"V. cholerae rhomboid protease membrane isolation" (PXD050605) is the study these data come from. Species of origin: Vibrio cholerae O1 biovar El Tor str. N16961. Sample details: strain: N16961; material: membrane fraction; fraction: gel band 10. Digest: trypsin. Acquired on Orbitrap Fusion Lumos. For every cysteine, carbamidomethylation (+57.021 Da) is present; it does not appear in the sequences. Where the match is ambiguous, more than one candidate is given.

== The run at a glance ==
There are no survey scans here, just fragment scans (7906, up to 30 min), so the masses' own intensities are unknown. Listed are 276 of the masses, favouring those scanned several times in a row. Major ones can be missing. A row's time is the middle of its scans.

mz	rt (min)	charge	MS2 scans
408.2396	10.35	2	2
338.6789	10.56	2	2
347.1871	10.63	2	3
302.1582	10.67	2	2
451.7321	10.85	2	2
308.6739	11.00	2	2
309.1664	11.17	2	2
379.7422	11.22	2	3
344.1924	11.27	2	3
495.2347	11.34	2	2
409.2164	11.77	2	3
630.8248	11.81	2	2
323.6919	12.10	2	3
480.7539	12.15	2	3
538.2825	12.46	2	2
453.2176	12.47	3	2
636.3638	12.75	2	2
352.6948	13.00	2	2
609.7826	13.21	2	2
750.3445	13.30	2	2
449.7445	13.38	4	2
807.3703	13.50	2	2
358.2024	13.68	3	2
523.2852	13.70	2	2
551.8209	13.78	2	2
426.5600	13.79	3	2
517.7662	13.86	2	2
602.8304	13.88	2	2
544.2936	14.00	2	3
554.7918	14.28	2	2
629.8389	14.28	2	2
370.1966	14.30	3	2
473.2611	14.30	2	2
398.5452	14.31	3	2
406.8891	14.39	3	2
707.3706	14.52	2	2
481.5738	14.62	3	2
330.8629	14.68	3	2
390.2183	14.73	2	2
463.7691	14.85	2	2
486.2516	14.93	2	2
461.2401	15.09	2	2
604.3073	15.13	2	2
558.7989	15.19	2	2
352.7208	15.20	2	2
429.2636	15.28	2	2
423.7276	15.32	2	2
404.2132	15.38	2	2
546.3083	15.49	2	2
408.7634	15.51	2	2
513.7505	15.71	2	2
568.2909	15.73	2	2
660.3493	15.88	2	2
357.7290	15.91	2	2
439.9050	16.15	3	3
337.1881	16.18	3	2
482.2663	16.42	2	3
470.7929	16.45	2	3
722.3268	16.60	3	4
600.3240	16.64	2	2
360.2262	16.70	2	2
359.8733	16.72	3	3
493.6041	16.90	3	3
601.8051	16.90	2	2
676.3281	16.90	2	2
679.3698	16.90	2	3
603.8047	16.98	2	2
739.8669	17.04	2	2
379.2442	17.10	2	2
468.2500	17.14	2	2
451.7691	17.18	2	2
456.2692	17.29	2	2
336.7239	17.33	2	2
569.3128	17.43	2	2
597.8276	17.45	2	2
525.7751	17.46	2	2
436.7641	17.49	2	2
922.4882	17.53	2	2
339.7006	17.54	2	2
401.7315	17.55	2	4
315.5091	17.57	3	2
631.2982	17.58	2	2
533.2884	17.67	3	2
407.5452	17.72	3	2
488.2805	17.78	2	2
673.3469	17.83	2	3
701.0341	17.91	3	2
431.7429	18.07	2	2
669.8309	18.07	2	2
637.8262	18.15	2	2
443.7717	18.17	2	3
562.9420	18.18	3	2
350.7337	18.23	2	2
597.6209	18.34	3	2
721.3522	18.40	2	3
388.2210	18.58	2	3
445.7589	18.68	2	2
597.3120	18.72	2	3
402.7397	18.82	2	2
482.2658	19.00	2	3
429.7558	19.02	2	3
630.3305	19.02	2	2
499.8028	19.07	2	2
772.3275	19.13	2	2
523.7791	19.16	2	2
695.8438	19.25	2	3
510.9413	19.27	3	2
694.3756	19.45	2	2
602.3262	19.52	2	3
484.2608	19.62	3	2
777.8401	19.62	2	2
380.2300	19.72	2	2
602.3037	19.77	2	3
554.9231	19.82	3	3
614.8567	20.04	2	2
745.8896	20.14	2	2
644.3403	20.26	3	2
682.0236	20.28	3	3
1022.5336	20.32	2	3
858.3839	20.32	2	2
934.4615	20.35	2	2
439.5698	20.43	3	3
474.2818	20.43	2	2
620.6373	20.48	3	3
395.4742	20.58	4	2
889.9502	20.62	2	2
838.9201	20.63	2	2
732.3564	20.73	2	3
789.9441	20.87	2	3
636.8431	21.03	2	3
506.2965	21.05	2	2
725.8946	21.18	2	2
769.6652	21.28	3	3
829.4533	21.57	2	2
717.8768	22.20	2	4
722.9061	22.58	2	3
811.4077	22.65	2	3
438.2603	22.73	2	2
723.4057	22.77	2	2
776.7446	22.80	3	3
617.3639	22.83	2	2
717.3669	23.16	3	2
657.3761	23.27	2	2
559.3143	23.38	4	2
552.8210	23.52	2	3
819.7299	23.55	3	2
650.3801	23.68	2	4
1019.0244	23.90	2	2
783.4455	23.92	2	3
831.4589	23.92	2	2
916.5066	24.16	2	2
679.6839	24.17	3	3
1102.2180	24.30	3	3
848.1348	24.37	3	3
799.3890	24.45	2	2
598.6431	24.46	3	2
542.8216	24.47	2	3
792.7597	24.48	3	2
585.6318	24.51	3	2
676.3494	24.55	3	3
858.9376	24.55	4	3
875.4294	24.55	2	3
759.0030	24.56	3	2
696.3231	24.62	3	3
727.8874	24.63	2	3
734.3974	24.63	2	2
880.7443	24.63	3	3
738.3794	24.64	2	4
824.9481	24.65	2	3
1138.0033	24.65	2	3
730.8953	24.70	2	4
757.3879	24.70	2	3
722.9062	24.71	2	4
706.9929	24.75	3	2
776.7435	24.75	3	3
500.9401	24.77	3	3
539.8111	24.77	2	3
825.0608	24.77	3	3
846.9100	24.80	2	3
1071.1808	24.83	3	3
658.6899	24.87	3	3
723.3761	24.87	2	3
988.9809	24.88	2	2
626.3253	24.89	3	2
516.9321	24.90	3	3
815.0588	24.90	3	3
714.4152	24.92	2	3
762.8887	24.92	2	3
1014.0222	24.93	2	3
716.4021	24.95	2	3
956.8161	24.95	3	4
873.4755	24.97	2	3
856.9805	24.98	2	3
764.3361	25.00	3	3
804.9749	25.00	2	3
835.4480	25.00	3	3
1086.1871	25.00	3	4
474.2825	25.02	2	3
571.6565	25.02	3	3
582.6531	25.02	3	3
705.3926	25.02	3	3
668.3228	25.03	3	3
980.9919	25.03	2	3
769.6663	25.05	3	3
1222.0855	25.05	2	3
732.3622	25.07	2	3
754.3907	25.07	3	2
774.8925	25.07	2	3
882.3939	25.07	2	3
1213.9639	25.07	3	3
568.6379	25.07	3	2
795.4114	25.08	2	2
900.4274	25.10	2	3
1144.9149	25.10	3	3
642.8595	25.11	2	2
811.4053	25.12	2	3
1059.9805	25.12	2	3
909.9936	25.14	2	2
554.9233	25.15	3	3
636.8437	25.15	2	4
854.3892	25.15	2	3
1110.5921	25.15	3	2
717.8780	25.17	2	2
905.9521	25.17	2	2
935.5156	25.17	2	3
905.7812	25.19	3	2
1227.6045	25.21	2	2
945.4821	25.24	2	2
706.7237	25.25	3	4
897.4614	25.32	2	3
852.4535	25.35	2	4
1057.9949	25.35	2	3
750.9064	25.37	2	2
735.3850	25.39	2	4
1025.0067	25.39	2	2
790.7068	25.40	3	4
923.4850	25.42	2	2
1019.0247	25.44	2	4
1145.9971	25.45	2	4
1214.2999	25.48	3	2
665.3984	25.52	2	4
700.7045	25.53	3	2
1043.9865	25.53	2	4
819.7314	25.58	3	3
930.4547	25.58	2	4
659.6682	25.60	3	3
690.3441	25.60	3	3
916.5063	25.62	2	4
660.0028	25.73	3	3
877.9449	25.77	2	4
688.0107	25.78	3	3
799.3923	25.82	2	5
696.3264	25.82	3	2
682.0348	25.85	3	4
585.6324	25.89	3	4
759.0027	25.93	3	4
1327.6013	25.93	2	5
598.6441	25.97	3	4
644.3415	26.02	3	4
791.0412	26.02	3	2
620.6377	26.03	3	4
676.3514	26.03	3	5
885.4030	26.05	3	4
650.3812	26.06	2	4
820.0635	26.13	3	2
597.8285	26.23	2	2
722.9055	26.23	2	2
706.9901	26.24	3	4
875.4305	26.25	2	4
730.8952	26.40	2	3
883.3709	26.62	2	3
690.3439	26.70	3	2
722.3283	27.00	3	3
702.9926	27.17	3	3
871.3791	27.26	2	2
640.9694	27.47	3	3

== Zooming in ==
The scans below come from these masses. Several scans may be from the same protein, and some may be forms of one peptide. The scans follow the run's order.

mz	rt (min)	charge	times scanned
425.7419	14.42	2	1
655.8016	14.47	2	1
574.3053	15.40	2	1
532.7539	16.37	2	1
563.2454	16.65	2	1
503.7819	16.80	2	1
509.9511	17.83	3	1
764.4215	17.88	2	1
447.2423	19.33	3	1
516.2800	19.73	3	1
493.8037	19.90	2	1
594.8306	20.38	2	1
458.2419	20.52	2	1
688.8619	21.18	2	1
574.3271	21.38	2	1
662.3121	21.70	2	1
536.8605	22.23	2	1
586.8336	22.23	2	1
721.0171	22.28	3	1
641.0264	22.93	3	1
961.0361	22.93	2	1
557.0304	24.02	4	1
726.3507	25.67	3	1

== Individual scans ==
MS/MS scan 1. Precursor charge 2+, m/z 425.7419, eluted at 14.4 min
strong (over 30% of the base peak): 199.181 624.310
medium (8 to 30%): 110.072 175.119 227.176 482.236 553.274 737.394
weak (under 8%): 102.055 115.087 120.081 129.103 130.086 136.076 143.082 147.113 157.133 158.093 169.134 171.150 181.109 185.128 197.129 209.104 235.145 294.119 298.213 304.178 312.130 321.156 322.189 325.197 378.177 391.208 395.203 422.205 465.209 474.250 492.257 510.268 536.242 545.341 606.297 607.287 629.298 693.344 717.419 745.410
Peak identities: 624.310 y6, 199.181 a2, 737.394 y7, 553.274 y5, 227.176 b2, 482.236 y4, 175.119 y1, 136.076 immonium Y, 465.209 y4-NH3, 395.203 y3, 607.287 y6-NH3, 606.297 y6-H2O, 298.213 b3, 185.128 internal-LA, 157.133 internal-LA-CO, 321.156 y2-NH3, 378.177 y3-NH3, 158.093 y1-NH3, 115.087 internal-AA-CO, 536.242 y5-NH3, 143.082 internal-AA
Rank 1: ILAASGYR (prob. 99%)

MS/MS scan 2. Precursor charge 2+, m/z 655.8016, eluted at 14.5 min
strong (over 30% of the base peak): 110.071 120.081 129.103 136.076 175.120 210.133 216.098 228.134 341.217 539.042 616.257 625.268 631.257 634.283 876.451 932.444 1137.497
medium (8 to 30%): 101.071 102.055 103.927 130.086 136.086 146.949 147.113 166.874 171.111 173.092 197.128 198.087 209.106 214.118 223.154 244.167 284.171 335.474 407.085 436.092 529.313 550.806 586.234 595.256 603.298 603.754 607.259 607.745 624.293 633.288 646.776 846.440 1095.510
Peak identities: 129.103 y1-H2O, 216.098 b2, 110.071 immonium H, 932.444 y7, 136.076 immonium Y, 147.113 y1, 284.171 y2, 624.293 y5-NH3, 1095.510 y8, 102.055 immonium E, 101.071 immonium Q, 130.086 y1-NH3, 198.087 b2-H2O
Rank 1: TNYYQLDEHK (prob. 90%)

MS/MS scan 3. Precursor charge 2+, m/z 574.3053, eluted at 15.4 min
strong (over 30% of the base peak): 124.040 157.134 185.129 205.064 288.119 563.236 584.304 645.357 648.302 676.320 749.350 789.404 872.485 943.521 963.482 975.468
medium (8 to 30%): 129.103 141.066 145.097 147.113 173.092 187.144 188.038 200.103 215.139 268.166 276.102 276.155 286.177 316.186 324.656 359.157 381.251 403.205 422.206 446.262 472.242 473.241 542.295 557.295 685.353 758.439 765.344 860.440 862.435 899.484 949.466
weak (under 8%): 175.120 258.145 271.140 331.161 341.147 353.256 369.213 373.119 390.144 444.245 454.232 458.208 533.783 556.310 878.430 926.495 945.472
Peak identities: 648.302 y5, 749.350 y6, 157.134 a2, 963.482 y8, 185.129 b2, 584.304 y5-CH4SO, 286.177 b3, 268.166 b3-H2O, 685.353 y6-CH4SO, 899.484 y8-CH4SO, 862.435 y7, 422.206 y3, 473.241 y8-H2O++, 147.113 y1, 129.103 y1-H2O, 381.251 b4-H2O, 316.186 internal-TLT, 324.656 y5++, 258.145 y2-NH3, 945.472 y8-H2O
Rank 1: AITLTPEM(ox)QK (prob. 99%)
Probably mixed in: GM(ox)ANIAQGLEK, charge 2, m/z 574.29; its peaks: 205.064 b2, 276.102 b3, 276.155 y2, 390.144 b4, 446.262 y4, 645.357 y6, 758.439 y7, 872.485 y8, 943.521 y9

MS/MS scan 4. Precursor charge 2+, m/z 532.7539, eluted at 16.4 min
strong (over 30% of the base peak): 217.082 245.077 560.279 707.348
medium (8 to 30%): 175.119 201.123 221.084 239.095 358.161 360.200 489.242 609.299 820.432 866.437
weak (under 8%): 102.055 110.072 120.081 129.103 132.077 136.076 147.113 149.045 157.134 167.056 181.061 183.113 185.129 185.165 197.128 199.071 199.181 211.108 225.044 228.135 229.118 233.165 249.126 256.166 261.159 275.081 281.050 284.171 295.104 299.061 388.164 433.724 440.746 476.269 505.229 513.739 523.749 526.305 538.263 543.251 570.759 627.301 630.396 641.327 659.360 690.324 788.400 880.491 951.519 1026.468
Peak identities: 707.348 y6, 245.077 b2, 560.279 y5, 217.082 a2, 820.432 y7, 360.200 y3, 489.242 y4, 358.161 b3, 175.119 y1, 233.165 internal-IF-CO, 120.081 immonium F, 261.159 internal-IF, 690.324 y6-NH3, 102.055 immonium E, 505.229 b4, 543.251 y5-NH3, 523.749 parent-H2O++
Rank 1: DEIFAEGQR (prob. 99%)

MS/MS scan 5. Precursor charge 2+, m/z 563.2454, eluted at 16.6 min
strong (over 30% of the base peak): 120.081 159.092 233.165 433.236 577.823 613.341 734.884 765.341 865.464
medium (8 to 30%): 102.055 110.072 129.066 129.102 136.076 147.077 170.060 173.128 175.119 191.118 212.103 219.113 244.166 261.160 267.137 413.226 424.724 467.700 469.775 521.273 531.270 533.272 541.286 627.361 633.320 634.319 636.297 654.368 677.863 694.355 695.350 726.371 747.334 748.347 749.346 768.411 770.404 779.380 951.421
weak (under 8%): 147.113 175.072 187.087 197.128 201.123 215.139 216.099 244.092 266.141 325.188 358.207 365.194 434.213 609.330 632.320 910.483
Peak identities: 765.341 y6, 159.092 immonium W, 244.166 y2, 636.297 y5, 467.700 y7-NH3++, 951.421 y7, 102.055 immonium E, 129.102 y1-H2O, 147.077 a2, 521.273 y4, 747.334 y6-H2O, 136.076 immonium Y, 147.113 y1, 175.072 b2, 358.207 y3
Rank 1: SSWEDYNPK (prob. 99%)
Probably mixed in: FLPNLQTHR, charge 2, m/z 563.31; its peaks: 175.119 y1, 261.160 b2, 413.226 y3, 541.286 y4, 654.368 y5, 768.411 y6, 865.464 y7

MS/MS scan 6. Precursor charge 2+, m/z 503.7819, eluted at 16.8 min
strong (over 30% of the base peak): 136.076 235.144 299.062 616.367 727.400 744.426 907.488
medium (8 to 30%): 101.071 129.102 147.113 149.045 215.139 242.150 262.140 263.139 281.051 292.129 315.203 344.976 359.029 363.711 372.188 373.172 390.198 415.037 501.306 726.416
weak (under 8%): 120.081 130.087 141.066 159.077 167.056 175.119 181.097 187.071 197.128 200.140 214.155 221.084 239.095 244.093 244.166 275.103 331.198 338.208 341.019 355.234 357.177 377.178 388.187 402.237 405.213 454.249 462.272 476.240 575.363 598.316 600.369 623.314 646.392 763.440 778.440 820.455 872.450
Peak identities: 235.144 a2, 136.076 immonium Y, 744.426 y6, 616.367 y5, 907.488 y7, 390.198 y3, 263.139 b2, 262.140 y2, 373.172 y3-NH3, 726.416 y6-H2O, 292.129 internal-YQ, 363.711 y6-H2O++, 101.071 immonium Q, 372.188 y3-H2O, 129.102 y1-H2O, 242.150 internal-QL, 147.113 y1, 355.234 internal-QLI, 405.213 internal-YQL, 244.093 internal-QD, 214.155 internal-QL-CO, 130.087 y1-NH3, 454.249 y7++, 357.177 internal-IQD
Rank 1: VYQLIQDK (prob. 99%)

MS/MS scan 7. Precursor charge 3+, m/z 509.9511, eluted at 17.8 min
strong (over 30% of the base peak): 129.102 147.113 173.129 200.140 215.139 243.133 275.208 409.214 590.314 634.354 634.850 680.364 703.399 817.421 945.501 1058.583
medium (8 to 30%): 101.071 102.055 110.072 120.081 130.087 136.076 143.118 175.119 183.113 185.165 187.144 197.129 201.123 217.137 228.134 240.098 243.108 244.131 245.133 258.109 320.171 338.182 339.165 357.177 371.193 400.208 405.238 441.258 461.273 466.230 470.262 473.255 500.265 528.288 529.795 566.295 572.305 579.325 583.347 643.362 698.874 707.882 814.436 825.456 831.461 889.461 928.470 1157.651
Peak identities: 215.139 a2, 945.501 y8, 243.133 b2, 129.102 y1-H2O, 590.314 y5, 680.364 b6-NH3, 275.208 y2, 634.850 y11-NH3++, 703.399 y6, 1058.583 y9, 634.354 y11-H2O++, 200.140 internal-QV-CO, 147.113 y1, 371.193 b3, 228.134 internal-QV, 579.325 y10++, 470.262 b4, 461.273 y4, 101.071 immonium Q, 529.795 y9++, 707.882 y12++, 643.362 y11++, 339.165 internal-EQV-H2O, 130.087 y1-NH3, 240.098 internal-EQ-H2O, 258.109 internal-EQ, 572.305 y5-H2O, 473.255 y8++, 928.470 y8-NH3, 831.461 y7, 102.055 immonium E, 583.347 b5, 814.436 y7-NH3, 357.177 internal-EQV, 698.874 y12-H2O++, 243.108 internal-NQ, 244.131 internal-DK, 1157.651 y10, 825.456 b7
Rank 1: LEQVINQLEADKK (prob. 99%)

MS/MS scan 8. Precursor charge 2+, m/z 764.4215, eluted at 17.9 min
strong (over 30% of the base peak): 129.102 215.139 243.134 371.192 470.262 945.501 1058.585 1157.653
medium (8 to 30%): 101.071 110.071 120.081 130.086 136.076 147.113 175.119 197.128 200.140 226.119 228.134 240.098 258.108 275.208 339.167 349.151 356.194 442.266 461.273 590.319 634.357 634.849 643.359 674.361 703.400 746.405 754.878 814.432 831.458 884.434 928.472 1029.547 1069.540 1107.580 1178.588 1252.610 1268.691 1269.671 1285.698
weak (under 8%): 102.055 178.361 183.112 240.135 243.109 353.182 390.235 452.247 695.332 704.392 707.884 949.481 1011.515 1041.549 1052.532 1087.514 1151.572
Same neutral mass as scan 7, in a different charge state and at about the same time. Shared peaks include that scan's y5, y6, y7, y8, y9, y10, y11++ and y12++.
Peak identities: 1058.585 y9, 371.192 b3, 945.501 y8, 1157.653 y10, 243.134 b2, 215.139 a2, 129.102 y1-H2O, 470.262 b4, 101.071 immonium Q, 275.208 y2, 634.849 y11-NH3++, 590.319 y5, 200.140 internal-QV-CO, 147.113 y1, 461.273 y4, 703.400 y6, 228.134 internal-QV, 928.472 y8-NH3, 1268.691 y11-NH3, 831.458 y7, 442.266 a4, 643.359 y11++, 356.194 internal-INQ, 258.108 internal-EQ, 814.432 y7-NH3, 634.357 y11-H2O++, 240.098 internal-EQ-H2O, 130.086 y1-NH3, 707.884 y12++, 243.109 internal-NQ, 452.247 b4-H2O, 390.235 y3, 1041.549 y9-NH3, 353.182 b3-H2O, 102.055 immonium E
Rank 1: LEQVINQLEADKK (prob. 99%)

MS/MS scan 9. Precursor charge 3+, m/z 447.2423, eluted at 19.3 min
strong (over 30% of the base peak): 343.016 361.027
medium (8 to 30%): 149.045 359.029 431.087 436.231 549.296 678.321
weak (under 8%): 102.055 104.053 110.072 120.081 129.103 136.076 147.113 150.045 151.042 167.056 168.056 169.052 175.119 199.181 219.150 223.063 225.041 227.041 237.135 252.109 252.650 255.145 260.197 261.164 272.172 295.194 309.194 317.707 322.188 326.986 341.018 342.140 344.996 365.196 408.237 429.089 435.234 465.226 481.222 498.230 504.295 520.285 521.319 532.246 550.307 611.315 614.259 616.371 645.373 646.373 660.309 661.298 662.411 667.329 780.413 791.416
Peak identities: 678.321 y5, 436.231 b4, 272.172 y2, 175.119 y1, 110.072 immonium H, 136.076 immonium Y, 255.145 y2-NH3, 661.298 y5-NH3, 435.234 y3, 322.188 b3, 660.309 y5-H2O, 102.055 immonium E, 645.373 b6-NH3, 408.237 a4
Rank 1: ALHNILENYPR (prob. 99%)
Probably mixed in: HVPM(ox)MLIGVHGE, charge 3, m/z 445.89; its peaks: 237.135 b2, 342.140 y3, 481.222 b4, 498.230 y5, 611.315 y6

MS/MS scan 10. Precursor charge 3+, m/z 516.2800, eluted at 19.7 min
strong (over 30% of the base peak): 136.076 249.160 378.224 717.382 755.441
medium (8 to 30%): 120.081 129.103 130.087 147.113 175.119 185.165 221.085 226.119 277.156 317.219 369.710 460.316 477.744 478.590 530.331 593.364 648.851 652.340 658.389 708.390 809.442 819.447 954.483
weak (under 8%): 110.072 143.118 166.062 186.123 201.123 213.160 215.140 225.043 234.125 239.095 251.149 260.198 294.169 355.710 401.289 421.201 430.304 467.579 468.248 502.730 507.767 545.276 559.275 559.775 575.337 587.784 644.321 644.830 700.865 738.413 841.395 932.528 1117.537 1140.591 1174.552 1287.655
Peak identities: 136.076 immonium Y, 717.382 y12++, 478.590 y12+++, 147.113 y1, 648.851 y11++, 129.103 y1-H2O, 369.710 b6++, 130.087 y1-NH3, 477.744 b8++, 708.390 y6, 593.364 y5, 809.442 y7, 317.219 y3, 954.483 b8, 1117.537 b9, 110.072 immonium H, 738.413 b6, 644.321 b11++, 251.149 b2, 430.304 y4, 559.775 b9++ isotope, 559.275 b9++, 575.337 b5, 260.198 y2, 1287.655 b11, 700.865 b12++, 1140.591 y10
Rank 1: IHRPAYTDYIGIK (prob. 90%)

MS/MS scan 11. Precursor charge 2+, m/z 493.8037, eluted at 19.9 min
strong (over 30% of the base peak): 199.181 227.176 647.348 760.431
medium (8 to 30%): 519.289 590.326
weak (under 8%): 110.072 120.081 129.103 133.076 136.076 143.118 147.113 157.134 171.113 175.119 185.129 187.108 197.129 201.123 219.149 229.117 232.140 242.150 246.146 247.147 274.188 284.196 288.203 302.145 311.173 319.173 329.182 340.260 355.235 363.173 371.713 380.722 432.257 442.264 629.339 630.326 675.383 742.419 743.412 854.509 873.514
Peak identities: 760.431 y8, 199.181 a2, 647.348 y7, 227.176 b2, 519.289 y5, 590.326 y6, 873.514 y9, 171.113 internal-LG, 432.257 y4, 319.173 y3, 175.119 y1, 242.150 internal-LGA, 742.419 y8-H2O, 743.412 y8-NH3, 380.722 y8++, 355.235 internal-ILGA, 629.339 y7-H2O, 201.123 internal-SL, 232.140 y2, 302.145 y3-NH3, 143.118 internal-LG-CO, 630.326 y7-NH3, 284.196 internal-ILG, 340.260 b3, 371.713 y8-H2O++, 329.182 internal-LGAS
Rank 1: LILGASLSGR (prob. 99%)

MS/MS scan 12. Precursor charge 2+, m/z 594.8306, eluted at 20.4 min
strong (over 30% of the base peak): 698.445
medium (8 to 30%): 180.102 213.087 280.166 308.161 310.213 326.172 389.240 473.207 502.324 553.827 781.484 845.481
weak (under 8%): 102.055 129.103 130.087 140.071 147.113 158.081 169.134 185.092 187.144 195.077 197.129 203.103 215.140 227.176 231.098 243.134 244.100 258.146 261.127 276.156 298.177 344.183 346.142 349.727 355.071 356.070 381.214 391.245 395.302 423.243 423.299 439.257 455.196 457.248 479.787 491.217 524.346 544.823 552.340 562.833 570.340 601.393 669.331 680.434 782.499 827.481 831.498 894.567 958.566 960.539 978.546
Peak identities: 698.445 y6, 326.172 b3-H2O, 845.481 y7, 502.324 y4, 213.087 b2-H2O, 310.213 internal-PVL, 389.240 y3, 473.207 b4-H2O, 781.484 y7-CH4SO, 552.340 internal-PVLLE, 147.113 y1, 958.566 y8, 261.127 internal-LM(ox), 276.156 y2, 423.243 y7++, 423.299 internal-PVLL, 231.098 b2, 197.129 internal-PV, 169.134 internal-PV-CO, 258.146 y2-H2O, 203.103 a2, 894.567 y8-CH4SO, 344.183 b3, 562.833 parent-CH4SO++, 129.103 y1-H2O, 601.393 y5, 391.245 y7-CH4SO++, 130.087 y1-NH3, 215.140 internal-TL, 187.144 internal-TL-CO, 457.248 internal-LM(ox)PV, 680.434 y6-H2O, 479.787 y8++, 491.217 b4, 669.331 b6-H2O, 102.055 a1, 349.727 y6++, 227.176 internal-LL, 978.546 b9-CH4SO, 243.134 internal-LE
Rank 1: ETLM(ox)PVLLEK (prob. 99%)

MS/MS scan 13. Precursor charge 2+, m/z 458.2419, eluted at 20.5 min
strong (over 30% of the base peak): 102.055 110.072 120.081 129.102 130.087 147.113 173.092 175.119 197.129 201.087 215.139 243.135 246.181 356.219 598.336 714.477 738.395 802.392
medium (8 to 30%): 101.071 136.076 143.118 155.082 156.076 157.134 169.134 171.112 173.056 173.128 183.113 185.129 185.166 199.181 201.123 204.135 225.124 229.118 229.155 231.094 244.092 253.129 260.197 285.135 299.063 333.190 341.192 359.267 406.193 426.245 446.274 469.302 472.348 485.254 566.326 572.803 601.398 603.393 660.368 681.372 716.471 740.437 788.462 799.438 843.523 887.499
Peak identities: 120.081 immonium F, 175.119 y1, 738.395 y6-CH4SO, 598.336 y4, 802.392 y6, 485.254 y3, 143.118 a2, 136.076 immonium Y, 171.112 b2, 681.372 y5-CH4SO, 426.245 parent-CH4SO++
Rank 1: LGM(ox)LFYR (prob. 99%)

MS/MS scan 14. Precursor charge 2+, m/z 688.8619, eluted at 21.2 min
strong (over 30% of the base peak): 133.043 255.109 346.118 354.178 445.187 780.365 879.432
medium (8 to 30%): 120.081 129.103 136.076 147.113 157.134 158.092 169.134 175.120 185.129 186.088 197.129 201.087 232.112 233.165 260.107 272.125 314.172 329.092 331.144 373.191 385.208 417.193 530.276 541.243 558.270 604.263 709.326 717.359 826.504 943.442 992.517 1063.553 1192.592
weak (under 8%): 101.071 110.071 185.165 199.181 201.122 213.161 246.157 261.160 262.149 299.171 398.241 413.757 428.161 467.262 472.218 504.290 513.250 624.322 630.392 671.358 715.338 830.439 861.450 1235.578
Peak identities: 879.432 y8, 780.365 y7, 385.208 b4, 185.129 b2, 992.517 y9, 120.081 immonium F, 314.172 b3, 157.134 a2, 1063.553 y10, 709.326 y6, 175.120 y1, 158.092 y1-NH3, 272.125 internal-AEA, 1192.592 y11, 262.149 y2, 398.241 internal-IVAN
Rank 1: LAEAIVANFGESR (prob. 99%)

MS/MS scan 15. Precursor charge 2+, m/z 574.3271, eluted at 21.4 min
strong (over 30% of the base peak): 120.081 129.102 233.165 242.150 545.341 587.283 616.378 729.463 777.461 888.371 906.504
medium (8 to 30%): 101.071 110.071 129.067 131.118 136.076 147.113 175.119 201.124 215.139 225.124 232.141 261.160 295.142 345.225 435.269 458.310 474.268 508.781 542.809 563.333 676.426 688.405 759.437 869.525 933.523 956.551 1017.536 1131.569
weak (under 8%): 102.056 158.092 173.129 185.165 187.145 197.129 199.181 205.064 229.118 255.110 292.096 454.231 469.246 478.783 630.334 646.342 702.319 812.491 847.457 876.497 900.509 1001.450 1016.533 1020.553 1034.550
Peak identities: 906.504 y7, 120.081 immonium F, 777.461 y6, 242.150 b2, 175.119 y1, 1017.536 y8-NH3, 563.333 y4, 759.437 y6-H2O, 508.781 y8-H2O++, 225.124 b2-NH3, 435.269 y3, 676.426 y5, 101.071 immonium Q, 102.056 immonium E, 1016.533 y8-H2O, 1034.550 y8, 158.092 y1-NH3, 454.231 b4-H2O
Rank 1: LQETIQFLR (prob. 99%)
Probably mixed in: GASGM(ox)LASLLGR, charge 2, m/z 574.81; its peaks: 129.067 b2, 232.141 y2, 345.225 y3, 458.310 y4, 545.341 y5, 616.378 y6, 729.463 y7, 876.497 y8, 933.523 y9, 1020.553 y10

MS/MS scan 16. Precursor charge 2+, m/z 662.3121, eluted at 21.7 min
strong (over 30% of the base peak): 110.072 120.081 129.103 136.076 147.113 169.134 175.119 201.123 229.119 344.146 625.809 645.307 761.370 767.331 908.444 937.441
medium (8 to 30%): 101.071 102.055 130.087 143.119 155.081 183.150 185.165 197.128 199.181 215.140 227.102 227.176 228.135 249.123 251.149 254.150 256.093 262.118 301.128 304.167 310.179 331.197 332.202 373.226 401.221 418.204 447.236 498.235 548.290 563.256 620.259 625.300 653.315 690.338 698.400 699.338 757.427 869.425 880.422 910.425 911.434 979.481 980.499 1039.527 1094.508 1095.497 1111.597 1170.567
Peak identities: 120.081 immonium F, 937.441 y8, 175.119 y1, 767.331 y6, 256.093 b3-H2O, 653.315 parent-H2O++, 102.055 immonium E, 880.422 y7, 304.167 y2, 228.135 internal-GLG, 620.259 y5, 418.204 y3
Rank 1: DTGLGLFSDNER (prob. 98%)
Probably mixed in: DLDAFAGWHYK, charge 2, m/z 661.81; its peaks: 147.113 y1, 229.119 b2, 310.179 y2, 344.146 b3, 447.236 y3, 690.338 y5, 761.370 y6, 908.444 y7, 979.481 y8, 1094.508 y9

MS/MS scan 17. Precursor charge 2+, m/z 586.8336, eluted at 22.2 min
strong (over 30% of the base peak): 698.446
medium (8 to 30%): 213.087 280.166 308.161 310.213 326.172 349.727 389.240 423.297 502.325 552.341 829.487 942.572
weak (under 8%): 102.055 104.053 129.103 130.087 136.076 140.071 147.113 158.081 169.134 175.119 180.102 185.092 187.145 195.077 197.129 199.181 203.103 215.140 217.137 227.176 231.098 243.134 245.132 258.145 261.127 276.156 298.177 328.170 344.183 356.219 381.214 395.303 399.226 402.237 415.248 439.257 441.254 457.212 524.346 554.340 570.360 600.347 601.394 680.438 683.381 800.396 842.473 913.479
Relative to scan 12, the neutral mass is about 15.99 Da lighter. Shared peaks include scan 12's b3, y1, y2, y3, y4, y5, y6 and y6++. Shifted by that mass, divided by the ion's charge: that scan's y7 to 829.487, y7++ to 415.248, y8 to 942.572.
Peak identities: 698.446 y6, 326.172 b3-H2O, 829.487 y7, 310.213 internal-PVL, 213.087 b2-H2O, 502.325 y4, 942.572 y8, 349.727 y6++, 389.240 y3, 552.341 internal-PVLLE, 423.297 internal-PVLL, 344.183 b3, 231.098 b2, 169.134 internal-PV-CO, 197.129 internal-PV, 203.103 a2, 104.053 immonium M, 276.156 y2, 601.394 y5, 217.137 internal-LM-CO, 147.113 y1, 258.145 y2-H2O, 441.254 internal-LMPV, 215.140 internal-TL, 187.145 internal-TL-CO, 680.438 y6-H2O, 227.176 internal-LL, 129.103 y1-H2O, 415.248 y7++, 102.055 a1, 328.170 internal-MPV, 356.219 internal-LLE, 457.212 b4-H2O, 245.132 internal-LM, 130.087 y1-NH3, 243.134 internal-LE, 199.181 internal-LL-CO
Rank 1: ETLMPVLLEK (prob. 99%)

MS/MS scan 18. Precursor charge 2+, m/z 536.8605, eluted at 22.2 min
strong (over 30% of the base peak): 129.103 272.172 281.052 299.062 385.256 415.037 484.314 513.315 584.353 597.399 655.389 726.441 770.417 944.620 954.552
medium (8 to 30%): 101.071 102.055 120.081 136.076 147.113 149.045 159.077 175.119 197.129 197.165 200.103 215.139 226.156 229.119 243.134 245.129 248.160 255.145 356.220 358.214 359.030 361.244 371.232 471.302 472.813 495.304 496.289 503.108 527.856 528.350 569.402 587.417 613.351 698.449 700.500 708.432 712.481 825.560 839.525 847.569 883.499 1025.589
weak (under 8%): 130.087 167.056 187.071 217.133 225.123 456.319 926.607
Peak identities: 944.620 y8, 129.103 y1-H2O, 248.160 y2, 847.569 y7, 472.813 y8++, 528.350 parent-NH3++, 147.113 y1, 527.856 parent-H2O++, 700.500 y6, 712.481 b6, 825.560 b7, 120.081 immonium F, 587.417 y5, 226.156 b2, 569.402 y5-H2O, 361.244 y3, 926.607 b8, 456.319 y4-H2O, 130.087 y1-NH3
Rank 1: KPFLLILTK (prob. 99%)

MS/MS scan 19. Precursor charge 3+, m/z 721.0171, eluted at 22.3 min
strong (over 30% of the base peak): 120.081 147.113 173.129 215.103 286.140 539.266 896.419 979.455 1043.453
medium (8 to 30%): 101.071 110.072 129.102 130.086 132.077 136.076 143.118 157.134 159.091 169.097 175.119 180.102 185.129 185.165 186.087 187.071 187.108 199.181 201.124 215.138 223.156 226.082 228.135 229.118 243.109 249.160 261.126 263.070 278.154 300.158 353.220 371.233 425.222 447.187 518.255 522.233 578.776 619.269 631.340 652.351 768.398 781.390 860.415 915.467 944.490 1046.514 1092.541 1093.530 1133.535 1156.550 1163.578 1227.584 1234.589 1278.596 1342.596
Peak identities: 173.129 a2, 120.081 immonium F, 175.119 y1, 1234.589 y10, 201.124 b2, 915.467 y7, 768.398 y6, 110.072 immonium H, 1133.535 y9, 518.255 y4, 101.071 immonium Q, 631.340 y5, 1046.514 y8
Rank 1: SINQGEGQLTSMFHIEVDR (prob. 99%)

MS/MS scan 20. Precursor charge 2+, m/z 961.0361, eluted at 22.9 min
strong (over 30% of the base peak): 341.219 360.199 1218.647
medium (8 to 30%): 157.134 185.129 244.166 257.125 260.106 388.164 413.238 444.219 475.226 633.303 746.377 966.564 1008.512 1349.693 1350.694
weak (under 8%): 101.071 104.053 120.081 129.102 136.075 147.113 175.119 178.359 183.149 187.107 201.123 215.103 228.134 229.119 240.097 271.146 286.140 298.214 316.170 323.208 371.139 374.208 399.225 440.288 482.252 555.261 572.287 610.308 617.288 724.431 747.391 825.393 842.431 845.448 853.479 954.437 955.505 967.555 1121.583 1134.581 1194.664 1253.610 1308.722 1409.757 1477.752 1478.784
Peak identities: 341.219 y3, 185.129 b2, 157.134 a2, 244.166 y2, 966.564 y9, 413.238 b4, 147.113 y1, 1409.757 y13, 955.505 b9, 440.288 y4, 129.102 y1-H2O, 724.431 y7, 853.479 y8, 825.393 b8-NH3, 323.208 y3-H2O, 298.214 b3, 842.431 b8, 101.071 immonium Q, 1308.722 y12
Rank 1: ALLDVTDNIIEGQVVPPK (prob. 99%)

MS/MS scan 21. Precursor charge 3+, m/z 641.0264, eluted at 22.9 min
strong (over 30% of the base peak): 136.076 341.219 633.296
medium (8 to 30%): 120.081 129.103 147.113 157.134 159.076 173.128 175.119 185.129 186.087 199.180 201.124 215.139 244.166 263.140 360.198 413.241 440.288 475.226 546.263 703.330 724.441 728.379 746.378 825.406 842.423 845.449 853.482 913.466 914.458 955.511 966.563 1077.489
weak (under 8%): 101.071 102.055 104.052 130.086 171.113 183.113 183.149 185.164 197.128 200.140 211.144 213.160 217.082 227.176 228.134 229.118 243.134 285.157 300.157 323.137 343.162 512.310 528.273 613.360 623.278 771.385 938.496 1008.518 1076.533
The same neutral mass as scan 20, at another charge and at about the same time. The peaks in common include that scan's b9, y1, y2, y3, y4, y7, y8 and y9.
Peak identities: 341.219 y3, 185.129 b2, 853.482 y8, 157.134 a2, 244.166 y2, 966.563 y9, 129.103 y1-H2O, 724.441 y7, 842.423 b8, 955.511 b9, 147.113 y1, 413.241 b4, 825.406 b8-NH3, 728.379 b7, 440.288 y4, 102.055 immonium E, 285.157 internal-GQV, 512.310 b5, 343.162 internal-DNI, 300.157 internal-IEG, 101.071 immonium Q, 171.113 y3++, 613.360 b6, 130.086 y1-NH3
Rank 1: ALLDVTDNIIEGQVVPPK (prob. 99%)

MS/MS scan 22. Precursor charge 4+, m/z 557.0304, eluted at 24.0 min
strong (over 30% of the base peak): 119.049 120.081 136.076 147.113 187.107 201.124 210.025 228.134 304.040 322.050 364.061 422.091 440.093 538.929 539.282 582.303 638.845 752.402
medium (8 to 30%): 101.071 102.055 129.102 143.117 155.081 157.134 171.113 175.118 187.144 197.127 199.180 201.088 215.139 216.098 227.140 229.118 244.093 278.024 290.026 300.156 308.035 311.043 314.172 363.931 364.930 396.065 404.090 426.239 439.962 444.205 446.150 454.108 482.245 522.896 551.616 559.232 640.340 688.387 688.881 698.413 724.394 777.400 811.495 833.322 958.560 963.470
Peak identities: 136.076 immonium Y, 582.303 y9++, 638.845 y10++, 752.402 y13++, 147.113 y1, 228.134 internal-GAV, 559.232 b5, 129.102 y1-H2O, 244.093 b2, 688.387 y11++, 963.470 y7, 777.400 y6, 482.245 y7++, 640.340 y5, 102.055 immonium E, 216.098 a2, 446.150 b4, 833.322 b8-NH3, 426.239 y10+++
Rank 1: NESDLYGAVLSLWHHINEK (prob. 99%)

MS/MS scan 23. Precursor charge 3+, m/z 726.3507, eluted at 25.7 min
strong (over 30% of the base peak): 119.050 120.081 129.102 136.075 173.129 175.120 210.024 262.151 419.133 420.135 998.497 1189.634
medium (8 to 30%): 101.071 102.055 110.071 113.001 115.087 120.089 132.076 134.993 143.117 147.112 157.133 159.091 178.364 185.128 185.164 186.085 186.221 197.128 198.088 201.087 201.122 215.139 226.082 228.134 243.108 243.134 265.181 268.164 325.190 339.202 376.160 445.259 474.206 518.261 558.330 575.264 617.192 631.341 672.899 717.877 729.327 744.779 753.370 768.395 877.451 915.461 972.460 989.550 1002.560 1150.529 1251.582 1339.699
Relative to scan 19, the neutral mass is about 16.00 Da heavier. Shared peaks include scan 19's b2, y1, y4, y5, y6 and y7.
Peak identities: 120.081 immonium F, 173.129 a2, 175.120 y1, 998.497 y8-CH4SO, 110.071 immonium H, 631.341 y5, 201.122 b2, 575.264 y9++, 101.071 immonium Q, 518.261 y4, 768.395 y6, 102.055 immonium E, 915.461 y7
Rank 1: SINQGEGQLTSM(ox)FHIEVDR (prob. 90%)

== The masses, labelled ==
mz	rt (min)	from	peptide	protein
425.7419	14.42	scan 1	ILAASGYR	Uncharacterized protein (Q9KRZ1)
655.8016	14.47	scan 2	TNYYQLDEHK	Uncharacterized protein (Q9KRZ1)
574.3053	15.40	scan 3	AITLTPEM(ox)QK	Uncharacterized protein (Q9KRZ1)
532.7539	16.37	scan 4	DEIFAEGQR	Uncharacterized protein (Q9KRZ1)
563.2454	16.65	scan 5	SSWEDYNPK	Uncharacterized protein (Q9KRZ1)
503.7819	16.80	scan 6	VYQLIQDK	Uncharacterized protein (Q9KRZ1)
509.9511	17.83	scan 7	LEQVINQLEADKK	Uncharacterized protein (Q9KRZ1)
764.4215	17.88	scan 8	LEQVINQLEADKK	Uncharacterized protein (Q9KRZ1)
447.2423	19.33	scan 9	ALHNILENYPR	Uncharacterized protein (Q9KRZ1)
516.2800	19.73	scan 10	IHRPAYTDYIGIK	Uncharacterized protein (Q9KRZ1)
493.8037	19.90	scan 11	LILGASLSGR	Uncharacterized protein (Q9KRZ1)
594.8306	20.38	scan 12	ETLM(ox)PVLLEK	Uncharacterized protein (Q9KRZ1)
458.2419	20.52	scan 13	LGM(ox)LFYR	Uncharacterized protein (Q9KRZ1)
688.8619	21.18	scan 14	LAEAIVANFGESR	Uncharacterized protein (Q9KRZ1)
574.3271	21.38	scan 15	LQETIQFLR	Uncharacterized protein (Q9KRZ1)
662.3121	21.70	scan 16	DTGLGLFSDNER	Uncharacterized protein (Q9KRZ1)
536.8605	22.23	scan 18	KPFLLILTK	Uncharacterized protein (Q9KRZ1)
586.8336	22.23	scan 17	ETLMPVLLEK	Uncharacterized protein (Q9KRZ1)
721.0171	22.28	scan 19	SINQGEGQLTSMFHIEVDR	Uncharacterized protein (Q9KRZ1)
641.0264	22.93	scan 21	ALLDVTDNIIEGQVVPPK	Uncharacterized protein (Q9KRZ1)
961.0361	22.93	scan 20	ALLDVTDNIIEGQVVPPK	Uncharacterized protein (Q9KRZ1)
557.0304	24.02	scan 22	NESDLYGAVLSLWHHINEK	Uncharacterized protein (Q9KRZ1)
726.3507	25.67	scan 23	SINQGEGQLTSM(ox)FHIEVDR	Uncharacterized protein (Q9KRZ1)

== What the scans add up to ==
- Scans 1, 2, 3, 4, 5, 6, 7, 8, 9, 10, 11, 12, 13, 14, 15, 16, 17, 18, 19, 20, 21, 22 and 23: 19 peptides of Uncharacterized protein (VC_1492, Q9KRZ1). These scans cover residues 5-22, 51-69, 140-158, 193-205, 214-222, 253-264, 283-291, 298-310, 350-357, 365-375, 495-507, 548-554, 652-661, 754-763, 860-868, 876-893, 1033-1041 and 1056-1065 of its 1613 residues.